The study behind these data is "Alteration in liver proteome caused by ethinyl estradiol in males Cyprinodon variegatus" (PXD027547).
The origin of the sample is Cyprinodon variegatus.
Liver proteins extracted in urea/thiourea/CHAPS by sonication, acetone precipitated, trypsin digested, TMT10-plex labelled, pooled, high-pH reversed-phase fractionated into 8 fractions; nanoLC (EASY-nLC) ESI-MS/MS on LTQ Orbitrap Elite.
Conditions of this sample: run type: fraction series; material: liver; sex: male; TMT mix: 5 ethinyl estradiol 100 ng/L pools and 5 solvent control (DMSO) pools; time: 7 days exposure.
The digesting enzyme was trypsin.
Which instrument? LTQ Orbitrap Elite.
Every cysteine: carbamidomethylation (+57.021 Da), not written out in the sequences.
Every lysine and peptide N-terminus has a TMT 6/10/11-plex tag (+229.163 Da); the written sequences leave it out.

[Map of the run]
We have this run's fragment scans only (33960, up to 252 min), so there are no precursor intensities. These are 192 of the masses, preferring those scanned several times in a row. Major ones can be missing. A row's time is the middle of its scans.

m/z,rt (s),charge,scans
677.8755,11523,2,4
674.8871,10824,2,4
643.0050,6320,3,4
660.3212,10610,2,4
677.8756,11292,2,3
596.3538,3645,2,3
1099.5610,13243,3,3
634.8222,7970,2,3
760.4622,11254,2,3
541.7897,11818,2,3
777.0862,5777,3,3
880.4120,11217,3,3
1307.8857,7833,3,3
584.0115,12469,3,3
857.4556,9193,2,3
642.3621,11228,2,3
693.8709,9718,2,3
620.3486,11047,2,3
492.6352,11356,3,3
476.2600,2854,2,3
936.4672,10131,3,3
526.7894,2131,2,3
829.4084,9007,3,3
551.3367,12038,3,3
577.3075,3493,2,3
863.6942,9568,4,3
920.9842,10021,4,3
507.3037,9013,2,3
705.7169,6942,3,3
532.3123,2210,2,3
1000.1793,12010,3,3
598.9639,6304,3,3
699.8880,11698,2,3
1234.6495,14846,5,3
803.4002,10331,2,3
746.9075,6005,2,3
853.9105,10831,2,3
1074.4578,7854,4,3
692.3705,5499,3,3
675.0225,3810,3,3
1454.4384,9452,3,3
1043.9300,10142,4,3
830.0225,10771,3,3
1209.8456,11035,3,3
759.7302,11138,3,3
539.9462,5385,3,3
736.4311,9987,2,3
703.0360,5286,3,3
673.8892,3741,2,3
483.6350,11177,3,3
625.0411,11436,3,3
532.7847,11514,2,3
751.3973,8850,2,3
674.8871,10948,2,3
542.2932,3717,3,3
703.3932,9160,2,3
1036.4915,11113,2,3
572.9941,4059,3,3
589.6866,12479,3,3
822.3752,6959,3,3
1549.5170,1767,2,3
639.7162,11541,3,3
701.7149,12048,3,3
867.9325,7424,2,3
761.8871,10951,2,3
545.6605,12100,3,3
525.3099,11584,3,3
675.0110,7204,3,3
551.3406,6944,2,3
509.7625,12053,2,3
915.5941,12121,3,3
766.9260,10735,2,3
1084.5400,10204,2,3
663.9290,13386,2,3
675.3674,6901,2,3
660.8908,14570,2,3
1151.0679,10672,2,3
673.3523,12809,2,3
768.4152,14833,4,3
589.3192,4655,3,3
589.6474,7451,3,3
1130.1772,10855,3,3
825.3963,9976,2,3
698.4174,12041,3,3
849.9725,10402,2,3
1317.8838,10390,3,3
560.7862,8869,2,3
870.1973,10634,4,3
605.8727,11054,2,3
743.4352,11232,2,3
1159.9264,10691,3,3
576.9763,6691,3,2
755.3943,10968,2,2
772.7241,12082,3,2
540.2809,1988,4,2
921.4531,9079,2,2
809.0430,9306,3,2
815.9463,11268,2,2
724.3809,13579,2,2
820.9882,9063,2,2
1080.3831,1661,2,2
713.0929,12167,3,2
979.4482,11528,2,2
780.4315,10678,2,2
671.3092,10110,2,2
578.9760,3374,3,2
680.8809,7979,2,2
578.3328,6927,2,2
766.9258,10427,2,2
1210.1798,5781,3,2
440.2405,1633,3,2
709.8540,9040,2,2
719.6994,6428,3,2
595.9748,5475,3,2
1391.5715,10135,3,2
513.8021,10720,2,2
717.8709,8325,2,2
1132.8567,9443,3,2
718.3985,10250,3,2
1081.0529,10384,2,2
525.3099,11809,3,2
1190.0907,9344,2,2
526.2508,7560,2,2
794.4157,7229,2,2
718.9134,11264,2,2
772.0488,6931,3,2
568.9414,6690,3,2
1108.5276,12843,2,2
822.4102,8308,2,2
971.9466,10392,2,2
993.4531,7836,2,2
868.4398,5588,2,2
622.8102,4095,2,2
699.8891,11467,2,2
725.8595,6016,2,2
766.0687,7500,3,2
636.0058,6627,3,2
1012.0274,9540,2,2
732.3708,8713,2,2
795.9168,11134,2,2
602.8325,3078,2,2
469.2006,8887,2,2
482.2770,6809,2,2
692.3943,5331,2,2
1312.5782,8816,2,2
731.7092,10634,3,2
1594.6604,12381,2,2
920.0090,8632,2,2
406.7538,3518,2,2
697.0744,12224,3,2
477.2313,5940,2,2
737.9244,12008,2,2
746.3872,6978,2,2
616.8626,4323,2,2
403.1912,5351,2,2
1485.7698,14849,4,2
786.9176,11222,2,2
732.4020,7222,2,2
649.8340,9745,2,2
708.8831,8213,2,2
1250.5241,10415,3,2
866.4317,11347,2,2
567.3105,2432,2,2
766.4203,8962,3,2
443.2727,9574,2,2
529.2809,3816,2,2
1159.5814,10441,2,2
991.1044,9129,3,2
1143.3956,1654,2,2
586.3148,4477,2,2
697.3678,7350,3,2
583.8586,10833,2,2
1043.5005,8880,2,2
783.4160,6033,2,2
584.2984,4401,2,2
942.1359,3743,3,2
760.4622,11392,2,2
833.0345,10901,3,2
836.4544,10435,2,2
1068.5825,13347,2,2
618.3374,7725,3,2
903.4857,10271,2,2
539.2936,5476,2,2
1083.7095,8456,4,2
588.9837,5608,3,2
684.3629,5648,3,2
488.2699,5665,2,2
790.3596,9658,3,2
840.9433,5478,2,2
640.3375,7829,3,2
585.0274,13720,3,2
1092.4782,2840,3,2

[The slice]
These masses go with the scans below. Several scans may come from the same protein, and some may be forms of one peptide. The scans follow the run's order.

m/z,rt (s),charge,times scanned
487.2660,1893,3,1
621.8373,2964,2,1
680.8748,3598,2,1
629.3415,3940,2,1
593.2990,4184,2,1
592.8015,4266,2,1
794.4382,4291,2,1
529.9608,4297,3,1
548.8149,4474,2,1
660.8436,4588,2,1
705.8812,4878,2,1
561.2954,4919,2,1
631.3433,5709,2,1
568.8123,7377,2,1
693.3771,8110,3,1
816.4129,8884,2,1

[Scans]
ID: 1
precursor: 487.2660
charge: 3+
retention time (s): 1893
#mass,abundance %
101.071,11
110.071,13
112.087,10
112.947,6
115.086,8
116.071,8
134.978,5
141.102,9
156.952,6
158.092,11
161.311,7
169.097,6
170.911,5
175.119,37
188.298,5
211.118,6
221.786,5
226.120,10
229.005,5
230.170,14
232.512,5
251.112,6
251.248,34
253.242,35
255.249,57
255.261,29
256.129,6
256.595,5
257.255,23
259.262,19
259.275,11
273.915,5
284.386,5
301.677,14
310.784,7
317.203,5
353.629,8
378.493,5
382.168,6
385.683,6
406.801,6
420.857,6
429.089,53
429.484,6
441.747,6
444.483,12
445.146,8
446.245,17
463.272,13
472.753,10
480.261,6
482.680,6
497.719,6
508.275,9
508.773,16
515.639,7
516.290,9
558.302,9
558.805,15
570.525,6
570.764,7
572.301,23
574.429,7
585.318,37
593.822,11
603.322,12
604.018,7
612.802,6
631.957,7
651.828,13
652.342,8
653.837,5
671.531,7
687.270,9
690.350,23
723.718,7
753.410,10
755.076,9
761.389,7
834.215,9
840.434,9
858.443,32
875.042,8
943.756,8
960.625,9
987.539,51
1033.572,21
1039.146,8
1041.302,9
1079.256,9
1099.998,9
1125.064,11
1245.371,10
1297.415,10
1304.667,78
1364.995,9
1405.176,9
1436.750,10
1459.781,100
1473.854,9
Proposed peptide: SERPASSAQAAR, 0.99
Annotated peaks:
175.119 y1
516.290 y5
603.322 y6
690.350 y7
761.389 y8
858.443 y9
317.203 b1
446.245 b2
301.677 b3^2
472.753 b7^2
508.275 b8^2
572.301 b9^2
158.092 y1-17
585.318 b3-17
753.410 b5-17
840.434 b6-17
1459.781 precursor
101.071 immonium Q
112.087 immonium R-17
230.170 intact tag

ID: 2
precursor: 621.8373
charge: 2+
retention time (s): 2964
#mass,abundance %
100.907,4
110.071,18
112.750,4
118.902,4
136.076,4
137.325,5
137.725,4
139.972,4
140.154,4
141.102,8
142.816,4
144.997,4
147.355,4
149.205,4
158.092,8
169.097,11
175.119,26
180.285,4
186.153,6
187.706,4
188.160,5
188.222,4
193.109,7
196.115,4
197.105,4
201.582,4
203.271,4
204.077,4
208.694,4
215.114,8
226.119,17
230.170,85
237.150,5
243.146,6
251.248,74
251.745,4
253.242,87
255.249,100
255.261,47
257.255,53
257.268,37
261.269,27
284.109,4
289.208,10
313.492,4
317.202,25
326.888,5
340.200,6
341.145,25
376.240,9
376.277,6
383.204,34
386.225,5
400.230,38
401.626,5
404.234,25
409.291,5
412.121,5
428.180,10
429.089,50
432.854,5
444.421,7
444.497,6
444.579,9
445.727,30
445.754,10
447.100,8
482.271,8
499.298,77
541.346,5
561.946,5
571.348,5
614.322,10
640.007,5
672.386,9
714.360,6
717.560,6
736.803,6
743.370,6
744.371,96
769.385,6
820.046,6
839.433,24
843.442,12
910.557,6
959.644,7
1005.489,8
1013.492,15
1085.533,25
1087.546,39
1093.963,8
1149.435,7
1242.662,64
Proposed peptide: SSPQDVPAGR, 0.99
Annotated peaks:
175.119 y1
400.230 y4
499.298 y5
614.322 y6
839.433 y8
317.202 b1
404.234 b2
744.371 b5
843.442 b6
158.092 y1-17
215.114 y2-17
383.204 y4-17
482.271 y5-17
386.225 b2-18
289.208 a1
376.240 a2
1242.662 precursor
226.119 int PAG
341.145 int PQD
428.180 int SPQD
230.170 intact tag

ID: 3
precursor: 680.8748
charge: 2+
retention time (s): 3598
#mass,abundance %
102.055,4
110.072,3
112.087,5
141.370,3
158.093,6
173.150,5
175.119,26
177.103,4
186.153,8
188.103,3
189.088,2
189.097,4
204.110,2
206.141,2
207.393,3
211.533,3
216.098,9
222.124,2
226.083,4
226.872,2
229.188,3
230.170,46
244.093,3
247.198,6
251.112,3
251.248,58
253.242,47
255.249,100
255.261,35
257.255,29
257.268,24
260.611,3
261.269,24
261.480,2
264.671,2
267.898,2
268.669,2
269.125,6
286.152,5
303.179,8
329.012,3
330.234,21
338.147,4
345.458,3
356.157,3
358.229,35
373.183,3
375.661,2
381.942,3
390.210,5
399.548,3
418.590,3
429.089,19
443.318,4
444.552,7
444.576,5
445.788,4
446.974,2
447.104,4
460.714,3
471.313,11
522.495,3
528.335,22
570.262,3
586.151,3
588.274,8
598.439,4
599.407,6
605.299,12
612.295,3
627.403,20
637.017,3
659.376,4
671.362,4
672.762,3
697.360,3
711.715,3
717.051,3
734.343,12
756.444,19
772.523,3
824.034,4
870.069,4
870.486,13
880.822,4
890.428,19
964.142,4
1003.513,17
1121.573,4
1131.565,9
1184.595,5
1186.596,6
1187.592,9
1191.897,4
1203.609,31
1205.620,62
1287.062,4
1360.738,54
Proposed peptide: QLGVENTSQR, 0.99
Annotated peaks:
175.119 y1
303.179 y2
390.210 y3
605.299 y5
734.343 y6
890.428 y8
1003.513 y9
358.229 b1
471.313 b2
528.335 b3
627.403 b4
756.444 b5
870.486 b6
158.093 y1-17
286.152 y2-17
373.183 y3-17
588.274 y5-17
330.234 a1
443.318 a2
599.407 a4
1360.738 precursor
102.055 immonium E
112.087 immonium R-17
230.170 intact tag

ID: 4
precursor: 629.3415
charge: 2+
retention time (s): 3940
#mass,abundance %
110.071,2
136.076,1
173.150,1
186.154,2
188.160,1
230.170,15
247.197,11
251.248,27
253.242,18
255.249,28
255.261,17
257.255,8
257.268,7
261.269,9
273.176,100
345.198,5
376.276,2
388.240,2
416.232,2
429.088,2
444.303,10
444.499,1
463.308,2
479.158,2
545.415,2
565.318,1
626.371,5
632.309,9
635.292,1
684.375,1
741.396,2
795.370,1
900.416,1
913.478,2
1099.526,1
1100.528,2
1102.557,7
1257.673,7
Proposed peptide: DATDYSK, 0.90
Annotated peaks:
376.276 y1
463.308 y2
626.371 y3
741.396 y4
913.478 y6
345.198 b1
416.232 b2
632.309 b4
795.370 b5
388.240 a2
1257.673 precursor
136.076 immonium Y
230.170 intact tag

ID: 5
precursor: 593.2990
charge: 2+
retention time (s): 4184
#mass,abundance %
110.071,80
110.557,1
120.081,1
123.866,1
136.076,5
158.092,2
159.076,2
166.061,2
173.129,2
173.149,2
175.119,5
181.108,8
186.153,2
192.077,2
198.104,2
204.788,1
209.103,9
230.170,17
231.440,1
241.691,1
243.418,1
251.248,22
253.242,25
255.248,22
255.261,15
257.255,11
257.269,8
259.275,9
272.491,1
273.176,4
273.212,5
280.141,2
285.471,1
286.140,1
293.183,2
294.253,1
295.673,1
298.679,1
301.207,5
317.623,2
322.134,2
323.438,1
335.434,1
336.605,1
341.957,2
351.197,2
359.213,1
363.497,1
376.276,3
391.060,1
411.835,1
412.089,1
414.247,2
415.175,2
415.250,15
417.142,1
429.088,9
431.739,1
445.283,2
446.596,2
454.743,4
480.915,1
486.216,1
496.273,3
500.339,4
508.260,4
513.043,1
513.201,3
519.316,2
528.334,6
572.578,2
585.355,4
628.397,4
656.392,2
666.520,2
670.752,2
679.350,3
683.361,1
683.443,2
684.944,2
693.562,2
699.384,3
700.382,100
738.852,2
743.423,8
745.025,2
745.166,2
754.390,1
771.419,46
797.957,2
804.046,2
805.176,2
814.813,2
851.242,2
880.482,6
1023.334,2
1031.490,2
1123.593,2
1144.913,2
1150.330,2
Proposed peptide: ANIGDAHAMG, 0.99
Annotated peaks:
415.175 y4
486.216 y5
301.207 b1
415.250 b2
528.334 b3
585.355 b4
700.382 b5
771.419 b6
454.743 b7^2
683.361 b5-17
754.390 b6-17
273.212 a1
500.339 a3
743.423 a6
181.108 int AH-28
209.103 int AH
280.141 int AHA
286.140 int IGD
110.071 immonium H
230.170 intact tag

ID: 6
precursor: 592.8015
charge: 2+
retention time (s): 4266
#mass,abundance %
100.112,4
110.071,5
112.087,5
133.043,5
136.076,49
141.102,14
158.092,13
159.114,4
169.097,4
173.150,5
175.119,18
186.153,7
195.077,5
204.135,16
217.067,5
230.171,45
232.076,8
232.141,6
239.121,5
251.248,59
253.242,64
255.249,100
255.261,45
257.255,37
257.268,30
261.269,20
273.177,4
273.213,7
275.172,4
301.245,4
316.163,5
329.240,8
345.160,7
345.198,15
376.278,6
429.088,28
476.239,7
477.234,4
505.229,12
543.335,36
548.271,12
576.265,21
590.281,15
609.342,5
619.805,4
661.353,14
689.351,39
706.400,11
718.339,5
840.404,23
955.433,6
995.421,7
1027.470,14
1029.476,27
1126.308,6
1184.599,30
Proposed peptide: DCALYTGR, 0.85
Annotated peaks:
175.119 y1
232.141 y2
609.342 y5
840.404 y7
345.198 b1
505.229 b2
576.265 b3
689.351 b4
158.092 y1-17
316.163 y3-17
477.234 a2
548.271 a3
661.353 a4
1184.599 precursor
345.160 int CAL
112.087 immonium R-17
133.043 immonium C(cam)
136.076 immonium Y
230.171 intact tag

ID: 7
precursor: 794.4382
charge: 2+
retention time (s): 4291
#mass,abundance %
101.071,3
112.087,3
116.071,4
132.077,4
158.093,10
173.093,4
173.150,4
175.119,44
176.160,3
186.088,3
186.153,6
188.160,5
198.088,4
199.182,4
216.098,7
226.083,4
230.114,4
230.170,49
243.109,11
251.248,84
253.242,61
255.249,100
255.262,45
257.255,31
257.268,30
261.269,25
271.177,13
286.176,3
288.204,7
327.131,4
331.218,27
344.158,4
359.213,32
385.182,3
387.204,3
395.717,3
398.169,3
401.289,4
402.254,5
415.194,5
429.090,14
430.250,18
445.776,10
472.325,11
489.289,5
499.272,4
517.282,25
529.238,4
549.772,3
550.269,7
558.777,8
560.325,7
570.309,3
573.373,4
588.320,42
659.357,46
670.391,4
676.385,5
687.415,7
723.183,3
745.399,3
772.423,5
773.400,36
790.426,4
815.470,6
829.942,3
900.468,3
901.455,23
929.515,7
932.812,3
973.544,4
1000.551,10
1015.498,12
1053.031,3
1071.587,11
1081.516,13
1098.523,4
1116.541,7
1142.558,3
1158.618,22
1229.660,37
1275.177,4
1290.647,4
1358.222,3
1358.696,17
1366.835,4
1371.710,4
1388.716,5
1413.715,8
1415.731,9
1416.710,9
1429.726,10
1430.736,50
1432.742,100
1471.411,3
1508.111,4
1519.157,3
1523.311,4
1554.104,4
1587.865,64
Proposed peptide: EASAANQNTALIR, 0.99
Annotated peaks:
175.119 y1
288.204 y2
401.289 y3
472.325 y4
573.373 y5
687.415 y6
815.470 y7
929.515 y8
1000.551 y9
1071.587 y10
1158.618 y11
1229.660 y12
359.213 b1
430.250 b2
517.282 b3
588.320 b4
659.357 b5
773.400 b6
901.455 b7
1015.498 b8
1116.541 b9
158.093 y1-17
271.177 y2-17
670.391 y6-17
499.272 b3-18
570.309 b4-18
331.218 a1
402.254 a2
489.289 a3
560.325 a4
1587.865 precursor
230.114 int ASA
286.176 int TAL
344.158 int QNT
385.182 int AANQ
415.194 int QNTA
101.071 immonium Q
112.087 immonium R-17
230.170 intact tag

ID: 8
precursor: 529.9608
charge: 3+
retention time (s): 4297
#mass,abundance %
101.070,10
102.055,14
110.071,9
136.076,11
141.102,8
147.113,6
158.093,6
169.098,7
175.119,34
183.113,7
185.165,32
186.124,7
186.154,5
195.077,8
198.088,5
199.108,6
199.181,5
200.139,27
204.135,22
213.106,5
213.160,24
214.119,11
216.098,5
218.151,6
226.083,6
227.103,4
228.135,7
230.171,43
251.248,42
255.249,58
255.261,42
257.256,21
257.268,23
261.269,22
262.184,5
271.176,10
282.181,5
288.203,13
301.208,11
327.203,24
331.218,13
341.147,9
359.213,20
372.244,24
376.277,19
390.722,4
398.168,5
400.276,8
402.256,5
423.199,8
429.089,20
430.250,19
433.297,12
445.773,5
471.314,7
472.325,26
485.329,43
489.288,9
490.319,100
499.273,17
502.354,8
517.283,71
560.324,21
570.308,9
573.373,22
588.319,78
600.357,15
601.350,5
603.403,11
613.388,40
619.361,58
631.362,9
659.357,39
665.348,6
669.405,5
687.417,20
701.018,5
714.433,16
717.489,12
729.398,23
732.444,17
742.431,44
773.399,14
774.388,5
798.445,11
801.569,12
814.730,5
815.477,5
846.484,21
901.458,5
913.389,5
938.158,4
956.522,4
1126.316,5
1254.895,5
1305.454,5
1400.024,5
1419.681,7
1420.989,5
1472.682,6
Same neutral mass as scan 7, in a different charge state and at about the same time. The peaks in common include scan 7's b6, b7, y1, y2, y4, y5, y6 and y7.
Proposed peptide: EASAANQNTALIR, 0.99
Annotated peaks:
175.119 y1
288.203 y2
472.325 y4
573.373 y5
687.417 y6
815.477 y7
359.213 b1
430.250 b2
517.283 b3
588.319 b4
659.357 b5
773.399 b6
901.458 b7
158.093 y1-17
271.176 y2-17
669.405 y6-18
798.445 y7-17
499.273 b3-18
570.308 b4-18
331.218 a1
402.256 a2
489.288 a3
560.324 a4
631.362 a5
101.070 immonium Q
102.055 immonium E
230.171 intact tag

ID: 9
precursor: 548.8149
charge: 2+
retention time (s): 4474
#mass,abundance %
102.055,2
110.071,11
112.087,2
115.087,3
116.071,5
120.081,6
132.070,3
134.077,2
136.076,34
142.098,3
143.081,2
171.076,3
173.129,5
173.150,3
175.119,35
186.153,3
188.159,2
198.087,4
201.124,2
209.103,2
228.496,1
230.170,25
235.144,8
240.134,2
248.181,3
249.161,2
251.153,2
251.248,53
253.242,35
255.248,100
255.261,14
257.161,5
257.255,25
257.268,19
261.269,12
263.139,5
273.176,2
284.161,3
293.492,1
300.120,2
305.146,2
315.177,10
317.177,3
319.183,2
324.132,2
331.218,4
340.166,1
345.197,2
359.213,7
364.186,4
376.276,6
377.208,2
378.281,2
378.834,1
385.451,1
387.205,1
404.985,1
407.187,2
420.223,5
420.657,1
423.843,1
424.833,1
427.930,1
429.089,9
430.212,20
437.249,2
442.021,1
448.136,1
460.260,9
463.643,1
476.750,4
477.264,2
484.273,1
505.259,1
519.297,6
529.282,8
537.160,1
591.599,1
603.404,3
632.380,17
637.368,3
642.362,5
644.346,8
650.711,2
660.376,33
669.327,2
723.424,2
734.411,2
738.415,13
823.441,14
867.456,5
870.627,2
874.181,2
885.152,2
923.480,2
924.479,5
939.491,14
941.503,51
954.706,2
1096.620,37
Proposed peptide: ETSLYVR, 0.45
Annotated peaks:
175.119 y1
437.249 y3
637.368 y5
738.415 y6
359.213 b1
460.260 b2
660.376 b4
823.441 b5
257.161 y2-17
420.223 y3-17
529.282 b3-18
642.362 b4-18
331.218 a1
519.297 a3
632.380 a4
1096.620 precursor
364.186 int SLY
102.055 immonium E
112.087 immonium R-17
136.076 immonium Y
230.170 intact tag

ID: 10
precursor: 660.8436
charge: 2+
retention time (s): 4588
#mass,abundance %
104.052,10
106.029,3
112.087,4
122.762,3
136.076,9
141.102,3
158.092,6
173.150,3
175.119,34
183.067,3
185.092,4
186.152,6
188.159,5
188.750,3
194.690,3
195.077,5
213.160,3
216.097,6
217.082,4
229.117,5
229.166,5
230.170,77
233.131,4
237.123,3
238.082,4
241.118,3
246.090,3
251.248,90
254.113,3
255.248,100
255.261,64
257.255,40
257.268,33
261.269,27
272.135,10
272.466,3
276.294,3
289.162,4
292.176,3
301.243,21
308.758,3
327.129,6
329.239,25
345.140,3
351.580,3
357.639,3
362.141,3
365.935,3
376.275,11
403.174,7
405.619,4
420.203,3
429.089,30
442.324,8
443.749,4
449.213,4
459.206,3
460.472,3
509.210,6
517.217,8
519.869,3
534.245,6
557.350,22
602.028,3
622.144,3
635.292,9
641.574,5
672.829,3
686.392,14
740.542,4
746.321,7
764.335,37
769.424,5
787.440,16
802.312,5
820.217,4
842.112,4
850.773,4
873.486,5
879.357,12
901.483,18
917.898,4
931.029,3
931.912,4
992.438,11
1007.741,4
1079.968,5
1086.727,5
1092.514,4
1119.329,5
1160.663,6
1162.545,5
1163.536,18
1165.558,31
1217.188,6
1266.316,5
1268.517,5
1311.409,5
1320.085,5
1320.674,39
Proposed peptide: VIDETNMNR, 0.99
Annotated peaks:
175.119 y1
289.162 y2
420.203 y3
534.245 y4
635.292 y5
764.335 y6
879.357 y7
992.438 y8
329.239 b1
442.324 b2
557.350 b3
686.392 b4
787.440 b5
901.483 b6
158.092 y1-17
272.135 y2-17
403.174 y3-17
517.217 y4-17
746.321 y6-18
769.424 b5-18
301.243 a1
873.486 a6
1320.674 precursor
327.129 int ETN-18
345.140 int ETN
459.206 int IDET
104.052 immonium M
112.087 immonium R-17
230.170 intact tag

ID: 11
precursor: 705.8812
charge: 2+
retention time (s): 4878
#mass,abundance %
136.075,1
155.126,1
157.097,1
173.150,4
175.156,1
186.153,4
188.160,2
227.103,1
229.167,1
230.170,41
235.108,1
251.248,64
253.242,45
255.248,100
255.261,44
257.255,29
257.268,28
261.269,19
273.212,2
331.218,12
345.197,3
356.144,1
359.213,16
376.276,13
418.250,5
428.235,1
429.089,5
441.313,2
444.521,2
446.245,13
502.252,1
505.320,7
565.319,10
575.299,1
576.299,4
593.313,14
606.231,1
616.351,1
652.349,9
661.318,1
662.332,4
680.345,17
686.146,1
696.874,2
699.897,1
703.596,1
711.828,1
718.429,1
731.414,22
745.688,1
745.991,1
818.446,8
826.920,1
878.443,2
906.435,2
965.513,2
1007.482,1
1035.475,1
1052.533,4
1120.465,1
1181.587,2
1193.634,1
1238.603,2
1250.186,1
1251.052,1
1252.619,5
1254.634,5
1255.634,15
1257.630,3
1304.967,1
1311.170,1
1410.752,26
Proposed peptide: ESFSPEEK, 0.99
Annotated peaks:
376.276 y1
505.320 y2
731.414 y4
818.446 y5
965.513 y6
359.213 b1
446.245 b2
593.313 b3
680.345 b4
906.435 b6
1035.475 b7
616.351 y3-18
428.235 b2-18
575.299 b3-18
662.332 b4-18
331.218 a1
418.250 a2
565.319 a3
652.349 a4
878.443 a6
1007.482 a7
696.874 precursor-18^2
1410.752 precursor
356.144 int PEE
230.170 intact tag

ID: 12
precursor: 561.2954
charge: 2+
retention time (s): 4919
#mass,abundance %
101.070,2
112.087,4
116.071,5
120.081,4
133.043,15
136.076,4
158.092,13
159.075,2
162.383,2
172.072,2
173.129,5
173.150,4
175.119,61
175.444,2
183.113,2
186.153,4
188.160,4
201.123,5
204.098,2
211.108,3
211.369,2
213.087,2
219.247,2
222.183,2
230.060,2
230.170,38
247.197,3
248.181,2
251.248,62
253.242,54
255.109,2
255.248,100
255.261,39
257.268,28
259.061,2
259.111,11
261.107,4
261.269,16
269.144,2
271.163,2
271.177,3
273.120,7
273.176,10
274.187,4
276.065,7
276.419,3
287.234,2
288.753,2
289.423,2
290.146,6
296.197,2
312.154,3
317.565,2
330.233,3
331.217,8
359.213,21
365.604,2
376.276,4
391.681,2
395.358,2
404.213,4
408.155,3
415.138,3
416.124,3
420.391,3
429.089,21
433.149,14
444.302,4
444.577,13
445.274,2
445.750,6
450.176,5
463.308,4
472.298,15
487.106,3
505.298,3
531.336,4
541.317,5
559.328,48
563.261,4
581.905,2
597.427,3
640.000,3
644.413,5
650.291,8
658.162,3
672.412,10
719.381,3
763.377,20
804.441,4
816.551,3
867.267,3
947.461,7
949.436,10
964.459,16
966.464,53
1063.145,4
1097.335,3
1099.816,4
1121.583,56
Proposed peptide: ELSLCDR, 0.85
Annotated peaks:
175.119 y1
290.146 y2
450.176 y3
563.261 y4
650.291 y5
763.377 y6
359.213 b1
472.298 b2
559.328 b3
672.412 b4
947.461 b6
158.092 y1-17
273.120 y2-17
433.149 y3-17
541.317 b3-18
331.217 a1
444.302 a2
531.336 a3
644.413 a4
1121.583 precursor
112.087 immonium R-17
133.043 immonium C(cam)
230.170 intact tag

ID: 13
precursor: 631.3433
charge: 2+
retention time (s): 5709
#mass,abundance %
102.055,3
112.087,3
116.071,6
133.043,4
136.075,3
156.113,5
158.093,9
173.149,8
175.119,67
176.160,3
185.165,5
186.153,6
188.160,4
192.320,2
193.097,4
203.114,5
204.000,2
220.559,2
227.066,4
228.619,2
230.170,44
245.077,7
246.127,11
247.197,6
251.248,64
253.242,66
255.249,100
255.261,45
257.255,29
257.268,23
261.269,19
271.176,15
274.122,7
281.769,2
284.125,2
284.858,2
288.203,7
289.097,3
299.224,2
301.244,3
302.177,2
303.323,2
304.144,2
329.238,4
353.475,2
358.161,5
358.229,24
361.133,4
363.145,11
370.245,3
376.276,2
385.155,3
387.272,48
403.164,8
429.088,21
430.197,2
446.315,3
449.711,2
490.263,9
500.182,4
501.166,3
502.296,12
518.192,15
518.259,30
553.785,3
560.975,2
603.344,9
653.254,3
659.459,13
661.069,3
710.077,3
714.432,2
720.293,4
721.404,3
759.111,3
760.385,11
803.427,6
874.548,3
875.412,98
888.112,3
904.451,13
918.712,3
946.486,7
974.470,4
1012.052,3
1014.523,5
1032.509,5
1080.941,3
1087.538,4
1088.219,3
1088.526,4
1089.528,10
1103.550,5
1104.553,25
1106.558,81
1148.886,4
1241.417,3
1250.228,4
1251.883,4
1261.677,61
Proposed peptide: QCIEDVIR, 0.99
Annotated peaks:
175.119 y1
288.203 y2
387.272 y3
502.296 y4
904.451 y7
358.229 b1
518.259 b2
760.385 b4
875.412 b5
158.093 y1-17
271.176 y2-17
370.245 y3-17
490.263 a2
603.344 a3
1261.677 precursor
358.161 int IED
385.155 int CIE-18
403.164 int CIE
518.192 int CIED
102.055 immonium E
112.087 immonium R-17
133.043 immonium C(cam)
230.170 intact tag

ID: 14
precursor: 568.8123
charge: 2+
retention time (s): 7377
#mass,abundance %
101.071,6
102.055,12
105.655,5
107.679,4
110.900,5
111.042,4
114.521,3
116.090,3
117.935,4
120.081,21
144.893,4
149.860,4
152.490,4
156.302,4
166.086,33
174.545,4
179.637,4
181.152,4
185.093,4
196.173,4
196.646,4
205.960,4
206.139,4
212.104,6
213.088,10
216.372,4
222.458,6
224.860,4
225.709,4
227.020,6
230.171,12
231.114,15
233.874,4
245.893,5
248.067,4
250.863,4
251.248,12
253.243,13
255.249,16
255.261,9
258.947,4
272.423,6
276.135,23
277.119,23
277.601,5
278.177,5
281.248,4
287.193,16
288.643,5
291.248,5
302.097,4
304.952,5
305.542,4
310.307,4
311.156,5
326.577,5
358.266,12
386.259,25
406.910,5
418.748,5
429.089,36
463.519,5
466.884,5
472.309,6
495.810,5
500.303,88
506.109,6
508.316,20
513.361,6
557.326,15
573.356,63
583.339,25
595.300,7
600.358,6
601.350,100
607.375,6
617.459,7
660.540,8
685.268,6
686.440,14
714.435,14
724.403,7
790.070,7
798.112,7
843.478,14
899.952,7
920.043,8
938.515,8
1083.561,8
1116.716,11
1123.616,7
Proposed peptide: GVNTIEQF, 0.99
Annotated peaks:
166.086 y1
287.193 b1
386.259 b2
500.303 b3
601.350 b4
714.435 b5
843.478 b6
276.135 y2-18
277.119 y2-17
583.339 b4-18
358.266 a2
472.309 a3
573.356 a4
686.440 a5
101.071 immonium Q
102.055 immonium E
120.081 immonium F
230.171 intact tag

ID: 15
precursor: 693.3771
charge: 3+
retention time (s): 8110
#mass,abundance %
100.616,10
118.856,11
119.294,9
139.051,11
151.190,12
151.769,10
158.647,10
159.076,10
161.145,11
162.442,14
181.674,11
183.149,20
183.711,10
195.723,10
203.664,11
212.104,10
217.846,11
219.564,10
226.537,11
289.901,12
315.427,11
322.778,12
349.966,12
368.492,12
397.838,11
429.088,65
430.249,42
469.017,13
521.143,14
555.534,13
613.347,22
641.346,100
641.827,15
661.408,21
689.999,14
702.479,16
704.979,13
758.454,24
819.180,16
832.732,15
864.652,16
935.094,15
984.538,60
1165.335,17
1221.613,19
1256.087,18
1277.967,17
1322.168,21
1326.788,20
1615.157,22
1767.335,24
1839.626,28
Proposed peptide: AEPNPIQDPEPLPYLR, 0.80
Annotated peaks:
661.408 y5
758.454 y6
984.538 y8
430.249 b2
641.346 b4
613.347 a4

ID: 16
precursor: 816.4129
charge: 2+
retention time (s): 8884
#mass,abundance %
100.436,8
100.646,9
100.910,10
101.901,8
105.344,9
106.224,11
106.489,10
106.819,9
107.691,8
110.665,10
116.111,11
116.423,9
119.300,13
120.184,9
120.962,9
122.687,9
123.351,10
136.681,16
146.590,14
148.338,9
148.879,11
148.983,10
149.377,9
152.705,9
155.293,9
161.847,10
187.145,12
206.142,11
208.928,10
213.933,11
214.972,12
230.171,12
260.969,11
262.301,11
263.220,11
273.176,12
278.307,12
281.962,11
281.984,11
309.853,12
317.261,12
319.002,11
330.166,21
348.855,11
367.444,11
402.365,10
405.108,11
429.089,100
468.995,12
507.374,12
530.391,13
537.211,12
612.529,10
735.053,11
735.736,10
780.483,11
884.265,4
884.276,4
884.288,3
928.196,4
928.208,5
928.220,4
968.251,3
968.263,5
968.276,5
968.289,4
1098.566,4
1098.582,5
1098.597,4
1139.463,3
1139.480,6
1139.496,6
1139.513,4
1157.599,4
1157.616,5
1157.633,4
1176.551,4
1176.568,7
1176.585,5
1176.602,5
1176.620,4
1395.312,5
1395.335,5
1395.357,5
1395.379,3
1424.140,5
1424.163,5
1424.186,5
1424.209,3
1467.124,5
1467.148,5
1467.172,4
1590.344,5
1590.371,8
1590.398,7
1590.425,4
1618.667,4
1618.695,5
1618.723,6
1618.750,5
Proposed peptide: no reliable match

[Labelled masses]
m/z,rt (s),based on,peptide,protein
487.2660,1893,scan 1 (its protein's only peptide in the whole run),SERPASSAQAAR,Small integral membrane protein 13 (A0A3Q2C7D8) (rests on one peptide)
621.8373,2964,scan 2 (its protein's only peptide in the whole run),SSPQDVPAGR,Protein phosphatase 1 regulatory subunit 37 (A0A3Q2DRW0) (rests on one peptide)
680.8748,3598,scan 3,QLGVENTSQR,2-oxoadipate dehydrogenase complex component E1 (A0A3Q2CPD6)
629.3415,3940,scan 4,DATDYSK,Keratin 18b (A0A3Q2G5H7) (or a close relative)
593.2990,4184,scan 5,ANIGDAHAMG,alanine transaminase (A0A3Q2CKY3)
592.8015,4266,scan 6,DCALYTGR,Geranylgeranyl transferase type-2 subunit alpha (A0A3Q2DRF6)
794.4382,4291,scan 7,EASAANQNTALIR,2-oxoadipate dehydrogenase complex component E1 (A0A3Q2CPD6)
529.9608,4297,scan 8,EASAANQNTALIR,2-oxoadipate dehydrogenase complex component E1 (A0A3Q2CPD6)
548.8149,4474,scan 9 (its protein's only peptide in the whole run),ETSLYVR (only a guess),"Perilipin (A0A3Q2E7Y8), if the peptide is right (rests on one peptide)"
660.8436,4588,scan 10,VIDETNMNR,Keratin 18b (A0A3Q2G5H7) (or a close relative)
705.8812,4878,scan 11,ESFSPEEK,2-oxoadipate dehydrogenase complex component E1 (A0A3Q2CPD6)
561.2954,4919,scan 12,ELSLCDR,Geranylgeranyl transferase type-2 subunit alpha (A0A3Q2DRF6)
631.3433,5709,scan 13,QCIEDVIR,alanine transaminase (A0A3Q2CKY3)
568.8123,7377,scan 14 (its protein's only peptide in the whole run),GVNTIEQF,Uricase (A0A3Q2CAG1) (rests on one peptide)
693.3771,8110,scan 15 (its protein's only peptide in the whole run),AEPNPIQDPEPLPYLR (uncertain),"Fumarylacetoacetase (A0A3Q2CAJ6), if the peptide is right (rests on one peptide)"
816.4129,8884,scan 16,no label,-

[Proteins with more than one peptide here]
- Scans 3, 7, 8 and 11: 3 peptides of 2-oxoadipate dehydrogenase complex component E1 (A0A3Q2CPD6). These scans cover residues 40-49, 161-168 and 826-838 of its 923 residues.
- Scans 4 and 10: 2 peptides of Keratin 18b (A0A3Q2G5H7). These scans cover residues 127-133 and 193-201 of its 407 residues.
- Scans 5 and 13: 2 peptides of alanine transaminase (A0A3Q2CKY3). These scans cover residues 569-578 and 756-763 of its 997 residues.
- Scans 6 and 12: 2 peptides of Geranylgeranyl transferase type-2 subunit alpha (A0A3Q2DRF6). These scans cover residues 128-134 and 343-350 of its 568 residues.